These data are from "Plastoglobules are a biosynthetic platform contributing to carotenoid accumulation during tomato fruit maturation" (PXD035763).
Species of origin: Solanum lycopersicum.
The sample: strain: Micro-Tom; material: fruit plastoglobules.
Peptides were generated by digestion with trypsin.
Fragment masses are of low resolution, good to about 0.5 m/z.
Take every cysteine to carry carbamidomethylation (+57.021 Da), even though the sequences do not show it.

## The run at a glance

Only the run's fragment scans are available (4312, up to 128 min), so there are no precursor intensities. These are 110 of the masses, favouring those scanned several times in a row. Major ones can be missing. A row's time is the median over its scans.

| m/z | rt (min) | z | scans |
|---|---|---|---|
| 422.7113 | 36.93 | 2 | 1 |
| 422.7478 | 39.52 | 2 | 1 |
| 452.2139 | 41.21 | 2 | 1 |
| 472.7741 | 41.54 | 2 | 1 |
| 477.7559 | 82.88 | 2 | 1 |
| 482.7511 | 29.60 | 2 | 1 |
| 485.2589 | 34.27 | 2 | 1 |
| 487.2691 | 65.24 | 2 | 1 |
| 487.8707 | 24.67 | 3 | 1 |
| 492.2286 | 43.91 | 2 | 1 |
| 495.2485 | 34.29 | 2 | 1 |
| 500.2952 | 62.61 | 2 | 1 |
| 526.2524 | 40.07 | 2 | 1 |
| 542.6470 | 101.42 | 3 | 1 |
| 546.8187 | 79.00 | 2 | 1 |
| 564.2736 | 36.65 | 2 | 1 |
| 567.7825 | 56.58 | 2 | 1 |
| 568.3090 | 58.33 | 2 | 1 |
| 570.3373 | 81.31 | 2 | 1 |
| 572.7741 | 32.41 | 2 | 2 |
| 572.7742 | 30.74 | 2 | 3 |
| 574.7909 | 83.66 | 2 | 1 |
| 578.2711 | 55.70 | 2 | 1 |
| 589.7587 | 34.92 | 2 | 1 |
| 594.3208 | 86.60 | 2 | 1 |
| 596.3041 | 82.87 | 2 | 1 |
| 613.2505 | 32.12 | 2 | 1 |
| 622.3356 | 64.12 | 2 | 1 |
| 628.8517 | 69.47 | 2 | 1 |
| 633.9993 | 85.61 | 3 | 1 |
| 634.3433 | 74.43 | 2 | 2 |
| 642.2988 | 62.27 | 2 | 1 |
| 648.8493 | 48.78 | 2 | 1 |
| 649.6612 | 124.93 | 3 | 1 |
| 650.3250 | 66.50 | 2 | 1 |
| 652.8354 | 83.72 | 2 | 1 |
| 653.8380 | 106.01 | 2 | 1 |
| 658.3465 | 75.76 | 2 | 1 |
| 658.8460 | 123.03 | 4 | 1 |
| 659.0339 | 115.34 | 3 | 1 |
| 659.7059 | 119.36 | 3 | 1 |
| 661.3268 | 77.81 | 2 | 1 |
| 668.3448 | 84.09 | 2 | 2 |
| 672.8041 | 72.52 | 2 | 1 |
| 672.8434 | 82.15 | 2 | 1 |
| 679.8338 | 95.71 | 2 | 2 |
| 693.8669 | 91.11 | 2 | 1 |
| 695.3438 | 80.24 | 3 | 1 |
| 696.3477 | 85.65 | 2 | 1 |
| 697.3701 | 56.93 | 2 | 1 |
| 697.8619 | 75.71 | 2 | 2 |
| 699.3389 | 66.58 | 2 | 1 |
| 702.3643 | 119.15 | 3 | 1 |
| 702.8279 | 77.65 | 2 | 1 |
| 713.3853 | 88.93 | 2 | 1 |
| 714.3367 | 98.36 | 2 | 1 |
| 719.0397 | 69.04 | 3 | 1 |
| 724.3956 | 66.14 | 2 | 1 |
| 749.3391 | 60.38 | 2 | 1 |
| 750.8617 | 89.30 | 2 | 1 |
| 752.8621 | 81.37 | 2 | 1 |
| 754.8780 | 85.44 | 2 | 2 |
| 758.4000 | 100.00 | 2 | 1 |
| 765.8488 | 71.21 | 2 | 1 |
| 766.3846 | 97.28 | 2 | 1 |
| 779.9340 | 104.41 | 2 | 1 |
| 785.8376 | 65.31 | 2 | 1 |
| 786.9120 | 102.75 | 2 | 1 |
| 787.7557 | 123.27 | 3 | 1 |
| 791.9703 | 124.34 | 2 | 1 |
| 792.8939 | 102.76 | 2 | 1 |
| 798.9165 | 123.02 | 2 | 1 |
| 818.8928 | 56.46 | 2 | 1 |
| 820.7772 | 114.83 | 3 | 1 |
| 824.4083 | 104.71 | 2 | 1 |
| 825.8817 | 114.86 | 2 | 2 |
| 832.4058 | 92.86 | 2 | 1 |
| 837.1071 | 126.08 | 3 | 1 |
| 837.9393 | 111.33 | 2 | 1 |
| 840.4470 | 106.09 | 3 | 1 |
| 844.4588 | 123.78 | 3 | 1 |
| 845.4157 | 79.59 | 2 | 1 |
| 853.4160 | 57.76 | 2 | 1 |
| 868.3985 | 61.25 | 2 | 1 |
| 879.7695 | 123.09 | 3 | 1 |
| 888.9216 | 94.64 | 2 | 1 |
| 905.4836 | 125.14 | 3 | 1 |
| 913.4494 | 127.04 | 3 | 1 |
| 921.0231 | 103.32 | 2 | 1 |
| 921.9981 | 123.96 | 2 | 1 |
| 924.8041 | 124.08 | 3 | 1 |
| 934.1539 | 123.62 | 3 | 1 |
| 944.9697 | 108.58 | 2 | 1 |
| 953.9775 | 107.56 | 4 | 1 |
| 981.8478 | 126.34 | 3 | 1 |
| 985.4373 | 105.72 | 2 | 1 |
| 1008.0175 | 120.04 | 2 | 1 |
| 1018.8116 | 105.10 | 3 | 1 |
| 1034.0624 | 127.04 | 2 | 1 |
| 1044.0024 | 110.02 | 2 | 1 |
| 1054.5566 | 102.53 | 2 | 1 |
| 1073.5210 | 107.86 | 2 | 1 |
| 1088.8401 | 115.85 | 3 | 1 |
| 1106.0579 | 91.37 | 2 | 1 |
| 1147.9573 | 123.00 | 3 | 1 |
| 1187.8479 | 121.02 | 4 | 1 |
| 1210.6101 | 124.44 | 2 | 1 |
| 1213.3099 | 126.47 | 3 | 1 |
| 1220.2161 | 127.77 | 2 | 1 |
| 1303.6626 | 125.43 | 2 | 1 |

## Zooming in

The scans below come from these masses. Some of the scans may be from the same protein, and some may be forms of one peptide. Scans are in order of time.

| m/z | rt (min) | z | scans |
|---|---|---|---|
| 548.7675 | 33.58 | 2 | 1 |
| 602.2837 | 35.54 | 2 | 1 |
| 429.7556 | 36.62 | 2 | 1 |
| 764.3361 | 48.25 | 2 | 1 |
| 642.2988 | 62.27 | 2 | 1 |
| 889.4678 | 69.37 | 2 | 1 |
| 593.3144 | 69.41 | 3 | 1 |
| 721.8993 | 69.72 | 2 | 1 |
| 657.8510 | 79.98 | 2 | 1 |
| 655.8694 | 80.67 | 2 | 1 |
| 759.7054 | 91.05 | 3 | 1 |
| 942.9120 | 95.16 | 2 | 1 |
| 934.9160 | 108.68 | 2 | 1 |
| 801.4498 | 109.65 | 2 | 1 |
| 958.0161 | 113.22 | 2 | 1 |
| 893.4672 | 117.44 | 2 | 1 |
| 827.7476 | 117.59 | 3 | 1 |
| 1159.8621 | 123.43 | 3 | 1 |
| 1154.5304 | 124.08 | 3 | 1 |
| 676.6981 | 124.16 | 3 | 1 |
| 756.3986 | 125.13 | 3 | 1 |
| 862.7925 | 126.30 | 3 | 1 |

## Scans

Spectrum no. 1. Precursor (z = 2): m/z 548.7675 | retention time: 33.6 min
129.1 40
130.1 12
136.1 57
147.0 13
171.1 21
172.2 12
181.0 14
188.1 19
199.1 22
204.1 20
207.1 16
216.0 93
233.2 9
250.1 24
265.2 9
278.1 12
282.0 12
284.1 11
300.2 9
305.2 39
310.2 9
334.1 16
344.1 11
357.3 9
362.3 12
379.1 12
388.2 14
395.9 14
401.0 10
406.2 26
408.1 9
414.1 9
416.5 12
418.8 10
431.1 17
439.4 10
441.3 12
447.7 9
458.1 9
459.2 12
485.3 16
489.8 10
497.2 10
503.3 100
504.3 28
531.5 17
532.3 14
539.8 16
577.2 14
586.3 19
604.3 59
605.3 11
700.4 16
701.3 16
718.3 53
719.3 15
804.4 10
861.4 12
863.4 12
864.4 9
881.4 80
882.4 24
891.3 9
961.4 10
Fragment ions:
y1 +K: 147.0
y2 +G: 204.1
y3 +T: 305.2
y4 +T: 406.2
y5 +P: 503.3
y6 +T: 604.3
y7 +N: 718.3
y8 +Y: 881.4
y8 2+: 441.3
b2 +TN: 216.0
b3 +Y: 379.1
y1-H2O: 129.1
y4-H2O: 388.2
y5-H2O: 485.3
y6-H2O: 586.3
y8-H2O: 863.4
b2-NH3: 199.1
b5-NH3: 577.2
a2: 188.1
precursor-H2O 2+: 539.8
imm Y: 136.1
y5 isotope: 504.3
y6 isotope: 605.3
y7 isotope: 719.3
y8 isotope: 882.4
Candidates:
* TNYNTPTTGK: near certain

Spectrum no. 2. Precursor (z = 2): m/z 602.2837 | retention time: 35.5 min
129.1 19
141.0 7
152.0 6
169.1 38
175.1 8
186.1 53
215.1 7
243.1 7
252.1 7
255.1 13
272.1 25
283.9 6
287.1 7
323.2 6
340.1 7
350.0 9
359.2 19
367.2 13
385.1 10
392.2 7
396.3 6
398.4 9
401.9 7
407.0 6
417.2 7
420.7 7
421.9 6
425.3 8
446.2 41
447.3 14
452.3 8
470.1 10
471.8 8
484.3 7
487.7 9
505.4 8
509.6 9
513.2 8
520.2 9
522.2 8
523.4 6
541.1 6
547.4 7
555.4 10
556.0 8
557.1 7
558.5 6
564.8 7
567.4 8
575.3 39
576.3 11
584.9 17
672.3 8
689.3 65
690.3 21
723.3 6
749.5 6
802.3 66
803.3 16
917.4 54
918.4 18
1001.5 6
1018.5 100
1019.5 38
Fragment ions:
y1 +R: 175.1
y2 +P: 272.1
y3 +S: 359.2
y4 +S: 446.2
y5 +E: 575.3
y6 +N: 689.3
y7 +L: 802.3
y8 +D: 917.4
y9 +T: 1018.5
b2 +GQ: 186.1
b3 +T: 287.1
y2-NH3: 255.1
y6-NH3: 672.3
b2-NH3: 169.1
b4-NH3: 385.1
y4 isotope: 447.3
y5 isotope: 576.3
y6 isotope: 690.3
y7 isotope: 803.3
y8 isotope: 918.4
y9 isotope: 1019.5
Candidates:
* GQTDLNESSPR: near certain

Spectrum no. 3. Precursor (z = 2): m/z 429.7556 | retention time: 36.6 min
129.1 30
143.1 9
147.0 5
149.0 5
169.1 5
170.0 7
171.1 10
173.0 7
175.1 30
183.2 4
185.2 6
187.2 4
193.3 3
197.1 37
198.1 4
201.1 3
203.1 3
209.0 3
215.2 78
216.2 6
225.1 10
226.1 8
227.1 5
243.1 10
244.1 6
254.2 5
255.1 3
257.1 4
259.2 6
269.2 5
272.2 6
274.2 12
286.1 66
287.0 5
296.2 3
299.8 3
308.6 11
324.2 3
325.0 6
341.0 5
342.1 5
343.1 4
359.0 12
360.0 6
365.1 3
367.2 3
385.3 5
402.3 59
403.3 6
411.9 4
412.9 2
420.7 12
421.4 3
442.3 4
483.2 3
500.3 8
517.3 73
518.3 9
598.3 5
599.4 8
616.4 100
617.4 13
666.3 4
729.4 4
Fragment ions:
y1 +R: 175.1
y2 +V: 274.2
y3 +K: 402.3
y4 +D: 517.3
y5 +V: 616.4
y5 2+: 308.6
y6 +I: 729.4
b2 +EI: 243.1
y2-NH3: 257.1
y4-NH3: 500.3
y5-NH3: 599.4
b2-H2O: 225.1
b3-H2O: 324.2
a2: 215.2
precursor-H2O 2+: 420.7
y3 isotope: 403.3
y4 isotope: 518.3
y5 isotope: 617.4
Candidates:
* EIVDKVR: very likely

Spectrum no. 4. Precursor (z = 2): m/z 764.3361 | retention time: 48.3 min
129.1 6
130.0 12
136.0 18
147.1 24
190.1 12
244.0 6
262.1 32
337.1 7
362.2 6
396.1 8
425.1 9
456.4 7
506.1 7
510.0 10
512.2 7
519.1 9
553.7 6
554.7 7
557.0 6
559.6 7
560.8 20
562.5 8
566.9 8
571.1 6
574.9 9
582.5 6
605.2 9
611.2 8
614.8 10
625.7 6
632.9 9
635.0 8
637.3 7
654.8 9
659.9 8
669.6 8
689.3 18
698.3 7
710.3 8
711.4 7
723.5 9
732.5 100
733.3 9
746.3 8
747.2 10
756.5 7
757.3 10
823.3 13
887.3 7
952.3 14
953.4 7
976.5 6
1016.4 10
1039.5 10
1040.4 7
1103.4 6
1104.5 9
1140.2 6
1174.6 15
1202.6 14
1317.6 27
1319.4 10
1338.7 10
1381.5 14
Fragment ions:
y1 +K: 147.1
y2 +D: 262.1
y3 +Y: 425.1
y4 +S: 512.2
y10 2+: 605.2
y11 +E: 1338.7
b1 +[+42.0106]-M[+15.9949]: 190.1
b7: 887.3
b8 +E: 1016.4
b9 +S: 1103.4
b11 +YD: 1381.5
y1-H2O: 129.1
y1-NH3: 130.0
y9-H2O: 1104.5
imm Y: 136.0
Candidates:
* [+42.0106]-M[+15.9949]ESPRVEESYDK: near certain

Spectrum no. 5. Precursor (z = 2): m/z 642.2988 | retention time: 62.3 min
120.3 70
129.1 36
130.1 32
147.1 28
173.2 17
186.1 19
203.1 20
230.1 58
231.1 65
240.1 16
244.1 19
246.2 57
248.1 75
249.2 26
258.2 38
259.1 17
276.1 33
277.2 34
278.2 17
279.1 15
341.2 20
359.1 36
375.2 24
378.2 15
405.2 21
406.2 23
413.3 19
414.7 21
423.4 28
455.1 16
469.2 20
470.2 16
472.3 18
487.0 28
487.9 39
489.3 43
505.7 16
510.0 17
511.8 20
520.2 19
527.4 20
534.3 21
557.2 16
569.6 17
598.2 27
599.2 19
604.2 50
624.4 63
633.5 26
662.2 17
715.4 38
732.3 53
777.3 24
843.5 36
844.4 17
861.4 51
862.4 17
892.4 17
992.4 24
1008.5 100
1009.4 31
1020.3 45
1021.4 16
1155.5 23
Fragment ions:
y1 +K: 147.1
y2 +V: 246.2
y3 +E: 375.2
y4 +N: 489.3
y5 +D: 604.2
y6 +Q: 732.3
y7 +E: 861.4
y8 +F: 1008.5
y9 +F: 1155.5
b2 +QF: 276.1
y1-H2O: 129.1
y4-NH3: 472.3
b2-H2O: 258.2
b3-H2O: 405.2
b3-NH3: 406.2
b5-H2O: 662.2
b6-H2O: 777.3
b7-NH3: 892.4
b8-H2O: 1020.3
a2: 248.1
precursor-H2O 2+: 633.5
imm F: 120.3
y7 isotope: 862.4
y8 isotope: 1009.4
Candidates:
* QFFEQDNEVK: near certain

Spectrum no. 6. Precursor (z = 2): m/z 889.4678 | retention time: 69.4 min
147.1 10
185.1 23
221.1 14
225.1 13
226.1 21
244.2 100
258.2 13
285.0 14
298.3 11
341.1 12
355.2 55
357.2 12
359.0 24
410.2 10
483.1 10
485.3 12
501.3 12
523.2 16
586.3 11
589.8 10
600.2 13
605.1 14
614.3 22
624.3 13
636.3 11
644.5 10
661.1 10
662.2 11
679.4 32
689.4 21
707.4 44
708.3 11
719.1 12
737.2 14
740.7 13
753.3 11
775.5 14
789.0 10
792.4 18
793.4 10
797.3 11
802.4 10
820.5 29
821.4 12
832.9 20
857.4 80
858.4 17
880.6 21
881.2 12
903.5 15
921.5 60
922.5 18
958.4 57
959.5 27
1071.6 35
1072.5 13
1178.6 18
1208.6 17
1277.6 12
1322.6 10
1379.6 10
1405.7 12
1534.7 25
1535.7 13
Fragment ions:
y1 +K: 147.1
y2 +P: 244.2
y4 +QE: 501.3
y5 +V: 600.2
y7 +PC: 857.4
y8 +T: 958.4
y9 +I: 1071.6
y10 +H: 1208.6
y11 +N: 1322.6
y12 +G: 1379.6
y15 2+ +ALT: 832.9
b2 +IA: 185.1
b3 +L: 298.3
b7: 707.4
b8 +I: 820.5
b9 +T: 921.5
b11 +PC: 1178.6
b11 2+: 589.8
b12 +V: 1277.6
b13 +Q: 1405.7
b14 +E: 1534.7
y2-H2O: 226.1
y3-H2O: 355.2
b7-H2O: 689.4
b8-H2O: 802.4
b9-H2O: 903.5
a7: 679.4
precursor-H2O 2+: 880.6
b7 isotope: 708.3
b8 isotope: 821.4
y7 isotope: 858.4
b9 isotope: 922.5
y8 isotope: 959.5
y9 isotope: 1072.5
b14 isotope: 1535.7
Candidates:
* IALTGNHITPCVQEPK: near certain

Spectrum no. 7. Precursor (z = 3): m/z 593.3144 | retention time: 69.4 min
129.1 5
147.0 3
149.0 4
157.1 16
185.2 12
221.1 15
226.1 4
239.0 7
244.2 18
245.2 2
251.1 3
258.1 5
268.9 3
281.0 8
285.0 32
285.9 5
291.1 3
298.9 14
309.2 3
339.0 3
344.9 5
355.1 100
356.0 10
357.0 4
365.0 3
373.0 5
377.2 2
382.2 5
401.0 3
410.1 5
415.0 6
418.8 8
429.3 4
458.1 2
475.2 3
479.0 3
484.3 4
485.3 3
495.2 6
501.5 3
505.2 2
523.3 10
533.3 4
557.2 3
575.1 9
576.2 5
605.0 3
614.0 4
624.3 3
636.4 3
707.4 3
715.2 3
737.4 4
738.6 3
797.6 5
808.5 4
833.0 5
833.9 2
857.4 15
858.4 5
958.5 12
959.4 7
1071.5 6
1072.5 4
The same neutral mass as scan 6, in a different charge state and at about the same time. The peaks in common include that scan's b2, b7, y1, y2, y7, y8, y9 and y15 2+.
Fragment ions:
y1 +K: 147.0
y2 +P: 244.2
y4 2+ +QE: 251.1
y7 +PCV: 857.4
y8 +T: 958.5
y9 +I: 1071.5
y10 2+ +H: 605.0
y15 2+: 833.0
b2 +IA: 185.2
b7: 707.4
y1-H2O: 129.1
y2-H2O: 226.1
y4-NH3: 484.3
a2: 157.1
y7 isotope: 858.4
y8 isotope: 959.4
y9 isotope: 1072.5
Candidates:
* IALTGNHITPCVQEPK: near certain

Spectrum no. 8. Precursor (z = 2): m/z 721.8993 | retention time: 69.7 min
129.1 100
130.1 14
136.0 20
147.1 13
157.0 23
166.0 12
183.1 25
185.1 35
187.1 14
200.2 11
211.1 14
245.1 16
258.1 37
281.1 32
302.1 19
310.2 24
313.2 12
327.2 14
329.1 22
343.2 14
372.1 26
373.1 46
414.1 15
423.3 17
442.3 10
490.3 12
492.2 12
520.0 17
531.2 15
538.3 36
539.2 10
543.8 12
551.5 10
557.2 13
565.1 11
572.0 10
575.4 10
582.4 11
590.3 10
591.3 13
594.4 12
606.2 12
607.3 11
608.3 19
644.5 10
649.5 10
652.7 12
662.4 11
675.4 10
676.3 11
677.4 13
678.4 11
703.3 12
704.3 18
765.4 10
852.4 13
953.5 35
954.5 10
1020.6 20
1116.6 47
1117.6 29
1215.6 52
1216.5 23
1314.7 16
Fragment ions:
y1 +K: 147.1
y3 +LY: 423.3
y4 +D: 538.3
y6 +NL: 765.4
y7 +S: 852.4
y8 +T: 953.5
y9 +Y: 1116.6
y10 +V: 1215.6
y10 2+: 608.3
y11 +V: 1314.7
b3 +KVV: 327.2
b4 +Y: 490.3
b5 +T: 591.3
b9: 1020.6
y1-H2O: 129.1
b2-NH3: 211.1
a2: 200.2
y2 or b3-NH3: 310.2
imm Y: 136.0
y4 isotope: 539.2
y8 isotope: 954.5
y9 isotope: 1117.6
y10 isotope: 1216.5
Candidates:
* KVVYTSNLDLYK: near certain

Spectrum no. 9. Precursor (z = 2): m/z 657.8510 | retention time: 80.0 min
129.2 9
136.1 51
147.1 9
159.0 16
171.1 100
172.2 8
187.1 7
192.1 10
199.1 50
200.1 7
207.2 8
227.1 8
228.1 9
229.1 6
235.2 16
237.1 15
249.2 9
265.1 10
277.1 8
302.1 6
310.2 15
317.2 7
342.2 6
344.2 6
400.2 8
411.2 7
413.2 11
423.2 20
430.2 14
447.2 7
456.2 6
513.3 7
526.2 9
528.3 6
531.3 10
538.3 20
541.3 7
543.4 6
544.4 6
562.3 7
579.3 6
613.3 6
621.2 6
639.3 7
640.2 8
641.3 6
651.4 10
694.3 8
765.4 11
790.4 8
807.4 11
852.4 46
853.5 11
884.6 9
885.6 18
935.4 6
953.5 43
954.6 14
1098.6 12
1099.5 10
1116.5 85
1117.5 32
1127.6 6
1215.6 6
Relative to scan 8, this peptide measures about 128.10 Da lighter. The peaks in common include scan 8's y1, y3, y4, y6, y7, y8, y9 and y10. Shifted by that mass: that scan's b3 to 199.1 (b2 here).
Fragment ions:
y1 +K: 147.1
y2 +Y: 310.2
y3 +L: 423.2
y4 +D: 538.3
y5 +L: 651.4
y6 +N: 765.4
y7 +S: 852.4
y8 +T: 953.5
y9 +Y: 1116.5
y10 +V: 1215.6
b2 +VV: 199.1
y1-H2O: 129.2
y5-H2O 2+: 317.2
y8-H2O: 935.4
y9-H2O: 1098.6
b3-H2O: 344.2
a2: 171.1
imm Y: 136.1
y7 isotope: 853.5
y8 isotope: 954.6
y9 isotope: 1117.5
Candidates:
* VVYTSNLDLYK: near certain

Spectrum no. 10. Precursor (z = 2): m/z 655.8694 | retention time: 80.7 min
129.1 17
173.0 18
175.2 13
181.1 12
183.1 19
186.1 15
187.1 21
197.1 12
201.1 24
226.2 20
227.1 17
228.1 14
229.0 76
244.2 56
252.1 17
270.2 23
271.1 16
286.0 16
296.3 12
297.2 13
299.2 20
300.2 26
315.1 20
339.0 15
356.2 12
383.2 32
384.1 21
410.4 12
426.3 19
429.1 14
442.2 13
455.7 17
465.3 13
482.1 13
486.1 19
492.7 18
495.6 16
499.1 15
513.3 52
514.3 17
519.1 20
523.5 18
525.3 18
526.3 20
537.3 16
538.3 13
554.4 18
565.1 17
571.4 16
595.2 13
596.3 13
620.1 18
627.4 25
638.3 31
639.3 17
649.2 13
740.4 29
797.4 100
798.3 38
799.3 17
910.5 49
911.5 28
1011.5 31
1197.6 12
Fragment ions:
y2 +PK: 244.2
y3 +A: 315.1
y5 +PT: 513.3
y6 +N: 627.4
y7 +L: 740.4
y8 +G: 797.4
y9 +L: 910.5
y9 2+: 455.7
y10 +T: 1011.5
y12 +DA: 1197.6
b2 +LD: 229.0
b3 +A: 300.2
b6 +TLG: 571.4
y1-H2O: 129.1
y2-H2O: 226.2
y3-H2O: 297.2
b4-H2O: 383.2
a2: 201.1
y9 isotope: 911.5
Candidates:
* LDATLGLNPTAPK: near certain

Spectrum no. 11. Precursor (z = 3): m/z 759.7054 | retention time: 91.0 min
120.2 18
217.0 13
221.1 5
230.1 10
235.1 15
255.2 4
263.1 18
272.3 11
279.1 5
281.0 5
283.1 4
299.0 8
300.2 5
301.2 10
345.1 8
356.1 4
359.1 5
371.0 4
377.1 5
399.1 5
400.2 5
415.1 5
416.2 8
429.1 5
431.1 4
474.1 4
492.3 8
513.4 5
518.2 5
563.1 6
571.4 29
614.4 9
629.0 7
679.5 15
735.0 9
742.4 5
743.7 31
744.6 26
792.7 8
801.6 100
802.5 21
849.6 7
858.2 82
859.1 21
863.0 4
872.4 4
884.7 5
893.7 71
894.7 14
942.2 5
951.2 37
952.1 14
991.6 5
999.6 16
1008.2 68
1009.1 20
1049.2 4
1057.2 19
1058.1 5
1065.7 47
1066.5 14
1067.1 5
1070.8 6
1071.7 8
Fragment ions:
y2 +PR: 272.3
y4 +LK: 513.4
y5 +T: 614.4
y6 +E: 743.7
y7 +E: 872.4
y9 2+ +RL: 571.4
y10 2+ +D: 629.0
y11 2+ +T: 679.5
y13 2+ +DE: 801.6
y14 2+ +I: 858.2
y15 2+ +A: 893.7
y16 2+ +D: 951.2
y17 2+ +N: 1008.2
y18 2+ +D: 1065.7
b2 +FD: 263.1
b3 +N: 377.1
b4 +D: 492.3
y2-NH3: 255.2
y12-H2O 2+: 735.0
y13-H2O 2+: 792.7
a2: 235.1
imm F: 120.2
Candidates:
* FDNDAIDETDRLEETLKPR: near certain

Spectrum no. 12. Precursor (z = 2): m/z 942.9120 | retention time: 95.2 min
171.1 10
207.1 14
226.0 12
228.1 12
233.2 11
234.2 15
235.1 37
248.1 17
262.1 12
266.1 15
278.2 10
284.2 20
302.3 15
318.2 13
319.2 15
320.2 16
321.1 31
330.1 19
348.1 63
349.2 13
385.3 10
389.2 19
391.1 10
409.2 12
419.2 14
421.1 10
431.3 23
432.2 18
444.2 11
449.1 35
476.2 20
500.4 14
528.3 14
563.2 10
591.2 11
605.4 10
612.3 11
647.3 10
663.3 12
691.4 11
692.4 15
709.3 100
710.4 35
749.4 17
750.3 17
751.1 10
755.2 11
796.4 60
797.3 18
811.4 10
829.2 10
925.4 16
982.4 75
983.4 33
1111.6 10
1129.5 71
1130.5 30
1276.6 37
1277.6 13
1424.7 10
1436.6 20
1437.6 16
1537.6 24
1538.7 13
Fragment ions:
y2 +SK: 234.2
y3 +S: 321.1
y5 +YQ: 612.3
y6 +P: 709.3
y7 +S: 796.4
y8 +E: 925.4
y9 +G: 982.4
y10 +F: 1129.5
y11 +F: 1276.6
y13 +TC: 1537.6
b2 +M[+15.9949]S: 235.1
b3 +I: 348.1
y6-H2O: 691.4
y6-NH3: 692.4
b3-H2O: 330.1
b5-H2O: 591.2
a2: 207.1
a3: 320.2
a4: 421.1
y4-H2O or b4-H2O: 431.3
b4 or y4: 449.1
y12 or b12: 1436.6
y6 isotope: 710.4
y7 isotope: 797.3
y9 isotope: 983.4
y10 isotope: 1130.5
y11 isotope: 1277.6
y13 isotope: 1538.7
Candidates:
* M[+15.9949]SITCFFGESPYQSSK: near certain

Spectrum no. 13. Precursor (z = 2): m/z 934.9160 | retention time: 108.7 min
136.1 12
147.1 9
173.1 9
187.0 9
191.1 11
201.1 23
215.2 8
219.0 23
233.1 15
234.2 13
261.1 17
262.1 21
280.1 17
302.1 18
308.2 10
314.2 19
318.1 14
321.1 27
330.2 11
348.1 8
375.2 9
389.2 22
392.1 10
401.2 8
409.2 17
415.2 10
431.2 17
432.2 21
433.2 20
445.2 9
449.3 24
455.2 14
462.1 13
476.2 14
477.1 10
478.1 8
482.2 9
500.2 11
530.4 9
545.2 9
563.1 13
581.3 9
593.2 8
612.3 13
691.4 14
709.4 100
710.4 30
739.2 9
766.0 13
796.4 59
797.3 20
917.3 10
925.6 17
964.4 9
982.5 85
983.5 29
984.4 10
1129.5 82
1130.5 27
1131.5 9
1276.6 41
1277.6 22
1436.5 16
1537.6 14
Relative to scan 12, this peptide measures about 15.99 Da lighter. The peaks in common include scan 12's y3, y5, y6, y7, y9, y10, y11 and y13. Moved by the same mass: that scan's b2 to 219.0.
Fragment ions:
y1 +K: 147.1
y2 +S: 234.2
y3 +S: 321.1
y4 +Q: 449.3
y5 +Y: 612.3
y6 +P: 709.4
y7 +S: 796.4
y9 +GE: 982.5
y10 +F: 1129.5
y11 +F: 1276.6
y12 +C: 1436.5
y13 +T: 1537.6
b2 +MS: 219.0
b4 +IT: 433.2
b5 +C: 593.2
y4-NH3: 432.2
b2-H2O: 201.1
b3-H2O: 314.2
b4-H2O: 415.2
a2: 191.1
imm Y: 136.1
y6 isotope: 710.4
y7 isotope: 797.3
y9 isotope: 983.5
y10 isotope: 1130.5
y11 isotope: 1277.6
Candidates:
* MSITCFFGESPYQSSK: near certain

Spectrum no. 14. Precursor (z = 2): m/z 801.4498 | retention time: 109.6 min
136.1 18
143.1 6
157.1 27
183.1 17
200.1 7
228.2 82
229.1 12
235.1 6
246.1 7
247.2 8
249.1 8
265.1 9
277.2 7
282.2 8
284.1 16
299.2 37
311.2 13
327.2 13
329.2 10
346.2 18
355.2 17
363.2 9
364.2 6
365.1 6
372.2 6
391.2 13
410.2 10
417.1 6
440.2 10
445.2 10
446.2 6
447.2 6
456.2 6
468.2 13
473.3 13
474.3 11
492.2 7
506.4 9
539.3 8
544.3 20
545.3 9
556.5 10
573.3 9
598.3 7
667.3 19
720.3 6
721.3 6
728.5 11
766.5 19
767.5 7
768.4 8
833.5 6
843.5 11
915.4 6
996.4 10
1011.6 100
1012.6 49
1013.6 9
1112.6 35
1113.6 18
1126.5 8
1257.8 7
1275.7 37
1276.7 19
Fragment ions:
y2 +VK: 246.1
y4 +QV: 473.3
y5 +A: 544.3
y7 +AI: 728.5
y8 +D: 843.5
y10 +PA: 1011.6
y10 2+: 506.4
y11 +T: 1112.6
y12 +Y: 1275.7
b2 +VG: 157.1
b3 +A: 228.2
b4 +V: 327.2
y4-NH3: 456.2
b6-H2O: 573.3
a3: 200.1
a4: 299.2
imm Y: 136.1
y5 isotope: 545.3
y10 isotope: 1012.6
y11 isotope: 1113.6
y12 isotope: 1276.7
Candidates:
* VGAVYTPADAIAQVVK: near certain

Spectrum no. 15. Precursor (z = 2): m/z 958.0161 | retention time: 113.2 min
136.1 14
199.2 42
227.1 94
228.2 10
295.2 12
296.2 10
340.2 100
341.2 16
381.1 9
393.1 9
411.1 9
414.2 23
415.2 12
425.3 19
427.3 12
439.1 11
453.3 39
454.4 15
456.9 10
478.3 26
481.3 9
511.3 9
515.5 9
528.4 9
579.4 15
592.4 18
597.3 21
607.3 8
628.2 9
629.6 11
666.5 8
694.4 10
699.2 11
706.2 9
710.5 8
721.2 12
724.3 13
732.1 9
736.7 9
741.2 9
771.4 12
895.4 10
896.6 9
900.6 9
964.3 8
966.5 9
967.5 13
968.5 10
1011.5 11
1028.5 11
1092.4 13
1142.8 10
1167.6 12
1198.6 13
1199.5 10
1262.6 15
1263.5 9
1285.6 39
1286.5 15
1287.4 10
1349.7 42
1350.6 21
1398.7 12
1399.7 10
Fragment ions:
y3 +SM[+15.9949]K: 381.1
y4 +P: 478.3
y5 +N: 592.4
y6 +E: 721.2
y8 +EN: 964.3
y9 +Q: 1092.4
y11 +GL: 1262.6
y12 +S: 1349.7
y13 2+ +I: 732.1
b2 +LL: 227.1
b3 +L: 340.2
b4 +L: 453.3
b7 +ISG: 710.5
a2: 199.2
a4: 425.3
b4 isotope: 454.4
y11 isotope: 1263.5
y12 isotope: 1350.6
Candidates:
* LLLLISGLQENENPSM[+15.9949]K: near certain

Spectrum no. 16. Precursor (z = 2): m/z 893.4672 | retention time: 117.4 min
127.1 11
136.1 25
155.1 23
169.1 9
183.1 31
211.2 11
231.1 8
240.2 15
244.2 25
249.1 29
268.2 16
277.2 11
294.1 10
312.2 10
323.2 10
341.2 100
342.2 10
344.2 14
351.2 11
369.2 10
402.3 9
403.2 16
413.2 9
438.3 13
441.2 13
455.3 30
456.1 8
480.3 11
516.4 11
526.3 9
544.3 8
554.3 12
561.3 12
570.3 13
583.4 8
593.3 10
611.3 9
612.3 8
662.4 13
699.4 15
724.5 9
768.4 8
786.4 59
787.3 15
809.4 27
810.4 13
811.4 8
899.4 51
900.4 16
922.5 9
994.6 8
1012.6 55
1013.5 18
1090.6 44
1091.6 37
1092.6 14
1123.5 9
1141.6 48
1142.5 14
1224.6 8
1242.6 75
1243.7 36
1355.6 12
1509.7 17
Fragment ions:
y2 +PK: 244.2
y3 +P: 341.2
y4 +N: 455.3
y5 +D: 570.3
y6 +E: 699.4
y7 +S: 786.4
y8 +L: 899.4
y9 +L: 1012.6
y10 +E: 1141.6
y11 +T: 1242.6
y12 +I: 1355.6
y14 +GP: 1509.7
b2 +LY: 277.2
b5 +GPI: 544.3
y3-H2O: 323.2
y4-NH3: 438.3
y7-H2O: 768.4
y10-H2O: 1123.5
y11-H2O: 1224.6
b4-H2O: 413.2
b5-H2O: 526.3
a2: 249.1
a4: 403.2
a5: 516.4
imm Y: 136.1
y4 isotope: 456.1
y7 isotope: 787.3
y8 isotope: 900.4
y9 isotope: 1013.5
y10 isotope: 1142.5
y11 isotope: 1243.7
Candidates:
* LYGPITELLSEDNPPK: near certain

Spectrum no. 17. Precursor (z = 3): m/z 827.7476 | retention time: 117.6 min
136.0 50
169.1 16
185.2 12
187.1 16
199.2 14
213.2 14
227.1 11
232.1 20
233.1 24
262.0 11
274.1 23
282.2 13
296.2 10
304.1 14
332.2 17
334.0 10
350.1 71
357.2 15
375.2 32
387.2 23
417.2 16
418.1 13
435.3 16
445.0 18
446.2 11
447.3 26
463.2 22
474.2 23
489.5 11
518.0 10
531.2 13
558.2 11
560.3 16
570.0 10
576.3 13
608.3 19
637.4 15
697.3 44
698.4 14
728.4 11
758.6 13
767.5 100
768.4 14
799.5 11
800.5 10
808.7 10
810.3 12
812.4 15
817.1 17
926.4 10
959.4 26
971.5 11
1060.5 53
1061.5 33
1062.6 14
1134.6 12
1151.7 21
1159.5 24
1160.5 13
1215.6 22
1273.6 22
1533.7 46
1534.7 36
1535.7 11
Fragment ions:
y2 +SR: 262.0
y5 +AQV: 560.3
y6 +H: 697.3
y7 +D: 812.4
y8 +F: 959.4
y9 +T: 1060.5
y10 +V: 1159.5
y10 3+: 387.2
y11 +N: 1273.6
y11 2+: 637.4
y13 +PY: 1533.7
y13 2+: 767.5
y14 2+ +V: 817.1
b2 +EG: 187.1
b3 +Y: 350.1
b4 +L: 463.2
b5 +I: 576.3
b2-H2O: 169.1
b3-H2O: 332.2
b5-H2O: 558.2
imm Y: 136.0
y6 isotope: 698.4
y9 isotope: 1061.5
y10 isotope: 1160.5
y13 isotope: 1534.7
Candidates:
* EGYLIICVPYNVTFDHAQVSR: near certain

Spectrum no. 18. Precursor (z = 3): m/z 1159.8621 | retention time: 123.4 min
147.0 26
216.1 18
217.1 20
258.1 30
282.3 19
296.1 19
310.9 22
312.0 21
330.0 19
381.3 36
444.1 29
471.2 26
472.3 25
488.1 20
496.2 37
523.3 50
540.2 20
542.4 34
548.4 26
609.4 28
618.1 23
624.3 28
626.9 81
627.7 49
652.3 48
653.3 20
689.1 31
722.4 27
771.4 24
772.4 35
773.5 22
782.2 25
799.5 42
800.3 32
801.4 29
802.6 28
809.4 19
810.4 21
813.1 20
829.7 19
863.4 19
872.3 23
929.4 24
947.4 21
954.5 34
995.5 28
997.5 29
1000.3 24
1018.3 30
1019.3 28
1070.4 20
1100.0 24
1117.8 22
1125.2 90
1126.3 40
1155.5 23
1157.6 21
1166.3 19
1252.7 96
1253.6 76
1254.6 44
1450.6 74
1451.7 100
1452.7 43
Fragment ions:
y1 +K: 147.0
y3 +FS: 381.3
y4 +D: 496.2
y5 +I: 609.4
y6 +L: 722.4
y7 +S: 809.4
y9 +GE: 995.5
y10 +C: 1155.5
y11 +P: 1252.7
y11 2+: 626.9
y13 +PT: 1450.6
y14 2+ +F: 799.5
y20 2+: 1125.2
b2 +DT: 217.1
b3 +I: 330.0
b7: 947.4
b8 +A: 1018.3
y2-H2O: 216.1
b6-H2O: 782.2
b7-H2O: 929.4
b8-H2O: 1000.3
y11 isotope: 1253.6
Candidates:
* DTIFCYM[+15.9949]APNPPSLQEFPTPCGESLIDFSK: near certain

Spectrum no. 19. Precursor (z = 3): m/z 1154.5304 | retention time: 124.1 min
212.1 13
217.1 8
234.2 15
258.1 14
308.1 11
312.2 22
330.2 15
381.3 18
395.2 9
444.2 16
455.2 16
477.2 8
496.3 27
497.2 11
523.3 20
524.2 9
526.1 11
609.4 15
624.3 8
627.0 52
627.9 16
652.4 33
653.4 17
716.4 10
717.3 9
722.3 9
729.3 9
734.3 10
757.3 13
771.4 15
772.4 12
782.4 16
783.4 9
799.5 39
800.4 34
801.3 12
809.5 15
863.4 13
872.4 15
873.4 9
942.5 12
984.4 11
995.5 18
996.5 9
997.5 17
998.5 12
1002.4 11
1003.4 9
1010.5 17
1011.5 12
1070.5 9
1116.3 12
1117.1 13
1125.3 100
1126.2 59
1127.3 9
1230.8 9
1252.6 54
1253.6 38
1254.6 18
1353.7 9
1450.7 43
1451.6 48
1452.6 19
Compared with scan 18, the neutral mass is about 16.00 Da lighter. Shared peaks include scan 18's y6, y7, y9, y11, y11 2+, y13, y14 2+ and y20 2+. Moved by the same mass: that scan's b8 to 1002.4.
Fragment ions:
y2 +SK: 234.2
y3 +F: 381.3
y4 +D: 496.3
y5 +I: 609.4
y6 +L: 722.3
y7 +S: 809.5
y9 +GE: 995.5
y11 +PC: 1252.6
y11 2+: 627.0
y12 +T: 1353.7
y13 +P: 1450.7
y14 2+ +F: 799.5
y20 2+: 1125.3
y22 2+ +PN: 1230.8
b2 +DT: 217.1
b3 +I: 330.2
b4 +F: 477.2
b8: 1002.4
b3-H2O: 312.2
b6-H2O: 782.4
b17-H2O 2+: 997.5
b8-H2O or y17 2+: 984.4
y4 isotope: 497.2
b6-H2O isotope: 783.4
y9 isotope: 996.5
y11 isotope: 1253.6
y13 isotope: 1451.6
Candidates:
* DTIFCYMAPNPPSLQEFPTPCGESLIDFSK: near certain

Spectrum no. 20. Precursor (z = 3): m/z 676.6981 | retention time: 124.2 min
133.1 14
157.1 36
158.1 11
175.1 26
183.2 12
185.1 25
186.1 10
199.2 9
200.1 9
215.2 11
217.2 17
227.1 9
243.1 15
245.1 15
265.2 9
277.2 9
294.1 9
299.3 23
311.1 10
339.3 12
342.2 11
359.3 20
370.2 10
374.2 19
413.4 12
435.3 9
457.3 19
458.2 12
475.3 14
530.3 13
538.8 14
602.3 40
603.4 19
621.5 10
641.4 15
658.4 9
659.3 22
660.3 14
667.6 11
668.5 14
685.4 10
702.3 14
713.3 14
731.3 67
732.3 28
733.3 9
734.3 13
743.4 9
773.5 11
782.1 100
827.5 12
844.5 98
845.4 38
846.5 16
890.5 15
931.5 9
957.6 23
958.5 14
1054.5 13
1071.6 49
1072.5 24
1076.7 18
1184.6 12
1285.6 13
Fragment ions:
y1 +R: 175.1
y3 +AL: 359.3
y5 +NE: 602.3
y6 +E: 731.3
y8 +IL: 957.6
y11 +TLN: 1285.6
b2 +AL: 185.1
b3 +N: 299.3
b4 +A: 370.2
b7 +PFE: 743.4
y6-H2O: 713.3
a2 or y1-H2O: 157.1
y3-NH3 or a4: 342.2
b8-NH3 or y7-NH3: 827.5
y7 or b8: 844.5
y9 or b10: 1071.6
b11 or y10: 1184.6
y5 isotope: 603.4
y6 isotope: 732.3
y8 isotope: 958.5
Candidates:
* ALNAPFETLNILENEALR: near certain

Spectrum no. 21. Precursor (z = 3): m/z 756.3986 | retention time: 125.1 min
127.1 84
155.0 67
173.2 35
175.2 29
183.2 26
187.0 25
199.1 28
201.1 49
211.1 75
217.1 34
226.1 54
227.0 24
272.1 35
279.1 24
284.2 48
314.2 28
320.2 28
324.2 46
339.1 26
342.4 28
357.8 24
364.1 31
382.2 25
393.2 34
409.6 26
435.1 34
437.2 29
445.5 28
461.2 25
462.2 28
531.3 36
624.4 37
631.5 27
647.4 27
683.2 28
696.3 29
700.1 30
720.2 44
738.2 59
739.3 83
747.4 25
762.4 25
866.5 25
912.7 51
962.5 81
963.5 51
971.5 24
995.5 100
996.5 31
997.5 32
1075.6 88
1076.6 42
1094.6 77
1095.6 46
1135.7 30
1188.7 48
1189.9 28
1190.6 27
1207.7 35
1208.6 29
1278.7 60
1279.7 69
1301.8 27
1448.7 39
Fragment ions:
y4: 461.2
y5 +Y: 624.4
y7 +EL: 866.5
y8 +E: 995.5
y9 +V: 1094.6
y10 +L: 1207.7
y11 +A: 1278.7
y13 +AV: 1448.7
b2 +GP: 155.0
b3 +A: 226.1
b11 2+: 531.3
y10-NH3: 1190.6
a2: 127.1
y9 isotope: 1095.6
y10 isotope: 1208.6
Candidates:
* GPATSIEYAVALVEELYGKEK: near certain

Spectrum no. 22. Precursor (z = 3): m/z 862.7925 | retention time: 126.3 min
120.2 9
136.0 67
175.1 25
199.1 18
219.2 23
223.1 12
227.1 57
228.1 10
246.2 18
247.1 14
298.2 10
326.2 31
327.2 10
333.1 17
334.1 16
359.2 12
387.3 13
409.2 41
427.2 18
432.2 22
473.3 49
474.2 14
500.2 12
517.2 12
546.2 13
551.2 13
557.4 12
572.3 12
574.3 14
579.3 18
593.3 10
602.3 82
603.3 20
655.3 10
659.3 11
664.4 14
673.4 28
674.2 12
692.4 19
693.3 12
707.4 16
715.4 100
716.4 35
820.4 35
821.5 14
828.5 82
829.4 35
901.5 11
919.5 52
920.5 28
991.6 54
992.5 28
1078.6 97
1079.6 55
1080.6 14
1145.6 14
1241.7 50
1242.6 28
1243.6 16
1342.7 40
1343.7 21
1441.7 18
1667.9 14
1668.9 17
Fragment ions:
y1 +R: 175.1
y2 +A: 246.2
y3 +L: 359.2
y4 +N: 473.3
y5 +E: 602.3
y6 +L: 715.4
y7 +L: 828.5
y8 +Y: 991.6
y9 +S: 1078.6
y10 +Y: 1241.7
y11 +T: 1342.7
y12 +V: 1441.7
y14 +PE: 1667.9
b5: 432.2
b6 +F: 579.3
b7 +I: 692.4
b9 +GA: 820.4
b12 +VPE: 1145.6
b14 2+ +VT: 673.4
b10-H2O: 901.5
a2: 219.2
b14-H2O 2+ or a7: 664.4
b10 or y16 2+: 919.5
imm Y: 136.0
y4 isotope: 474.2
y5 isotope: 603.3
y6 isotope: 716.4
b9 isotope: 821.5
y7 isotope: 829.4
y8 isotope: 992.5
y9 isotope: 1079.6
y10 isotope: 1242.6
y11 isotope: 1343.7
y14 isotope: 1668.9
Candidates:
* FVGGAFIGAVPEVTYSYLLENLAR: near certain

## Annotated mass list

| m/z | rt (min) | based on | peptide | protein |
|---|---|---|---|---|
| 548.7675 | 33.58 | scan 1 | TNYNTPTTGK | Uncharacterized protein (A0A3Q7HQX5) |
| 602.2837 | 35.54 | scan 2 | GQTDLNESSPR | Cullin-associated NEDD8-dissociated protein 1 (A0A3Q7F9Q3) |
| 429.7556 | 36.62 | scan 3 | EIVDKVR | ACO3 |
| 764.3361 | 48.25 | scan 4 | [+42.0106]-M[+15.9949]ESPRVEESYDK | ACO3 |
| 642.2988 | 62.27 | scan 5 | QFFEQDNEVK | ACO3 |
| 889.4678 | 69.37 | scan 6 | IALTGNHITPCVQEPK | Uncharacterized protein (A0A3Q7HQX5) |
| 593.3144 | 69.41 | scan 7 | IALTGNHITPCVQEPK | Uncharacterized protein (A0A3Q7HQX5) |
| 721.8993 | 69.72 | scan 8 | KVVYTSNLDLYK | ACO3 |
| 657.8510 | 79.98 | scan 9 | VVYTSNLDLYK | ACO3 |
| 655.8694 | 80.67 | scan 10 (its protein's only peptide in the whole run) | LDATLGLNPTAPK | alpha,alpha-trehalose-phosphate synthase (UDP-forming) (A0A3Q7IMV6) (rests on one peptide) |
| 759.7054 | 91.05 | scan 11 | FDNDAIDETDRLEETLKPR | Uncharacterized protein (A0A3Q7HQX5) |
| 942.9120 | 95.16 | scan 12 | M[+15.9949]SITCFFGESPYQSSK | ACO3 |
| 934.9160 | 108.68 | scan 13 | MSITCFFGESPYQSSK | ACO3 |
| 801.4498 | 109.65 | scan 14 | VGAVYTPADAIAQVVK | Uncharacterized protein (A0A3Q7HQX5) |
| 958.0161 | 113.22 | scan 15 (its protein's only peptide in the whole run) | LLLLISGLQENENPSM[+15.9949]K | Uncharacterized protein (A0A3Q7G6S6) (rests on one peptide) |
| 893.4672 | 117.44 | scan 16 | LYGPITELLSEDNPPK | ACO3 |
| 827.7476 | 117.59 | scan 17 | EGYLIICVPYNVTFDHAQVSR | Uncharacterized protein (A0A3Q7HQX5) |
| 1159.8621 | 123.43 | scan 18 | DTIFCYM[+15.9949]APNPPSLQEFPTPCGESLIDFSK | ACO3 |
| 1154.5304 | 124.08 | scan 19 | DTIFCYMAPNPPSLQEFPTPCGESLIDFSK | ACO3 |
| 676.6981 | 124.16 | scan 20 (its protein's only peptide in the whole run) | ALNAPFETLNILENEALR | Glutaredoxin domain-containing protein (A0A3Q7F828) (rests on one peptide) |
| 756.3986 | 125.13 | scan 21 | GPATSIEYAVALVEELYGKEK | DJ-1/PfpI domain-containing protein (A0A3Q7HEC9) |
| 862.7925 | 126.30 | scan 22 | FVGGAFIGAVPEVTYSYLLENLAR | Uncharacterized protein (A0A3Q7HQX5) |

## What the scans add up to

- Scans 1, 6, 7, 11, 14, 17 and 22: 6 peptides of Uncharacterized protein (A0A3Q7HQX5). These scans cover residues 71-80, 105-149, 323-341, 352-367 and 370-385 of its 408 residues.
- Scans 3, 4, 5, 8, 9, 12, 13, 16, 18 and 19: 8 peptides of 1-aminocyclopropane-1-carboxylate oxidase homolog (ACO3, P10967). These scans cover residues 1-12, 75-81, 111-120, 131-142, 152-181 and 303-334 of its 363 residues.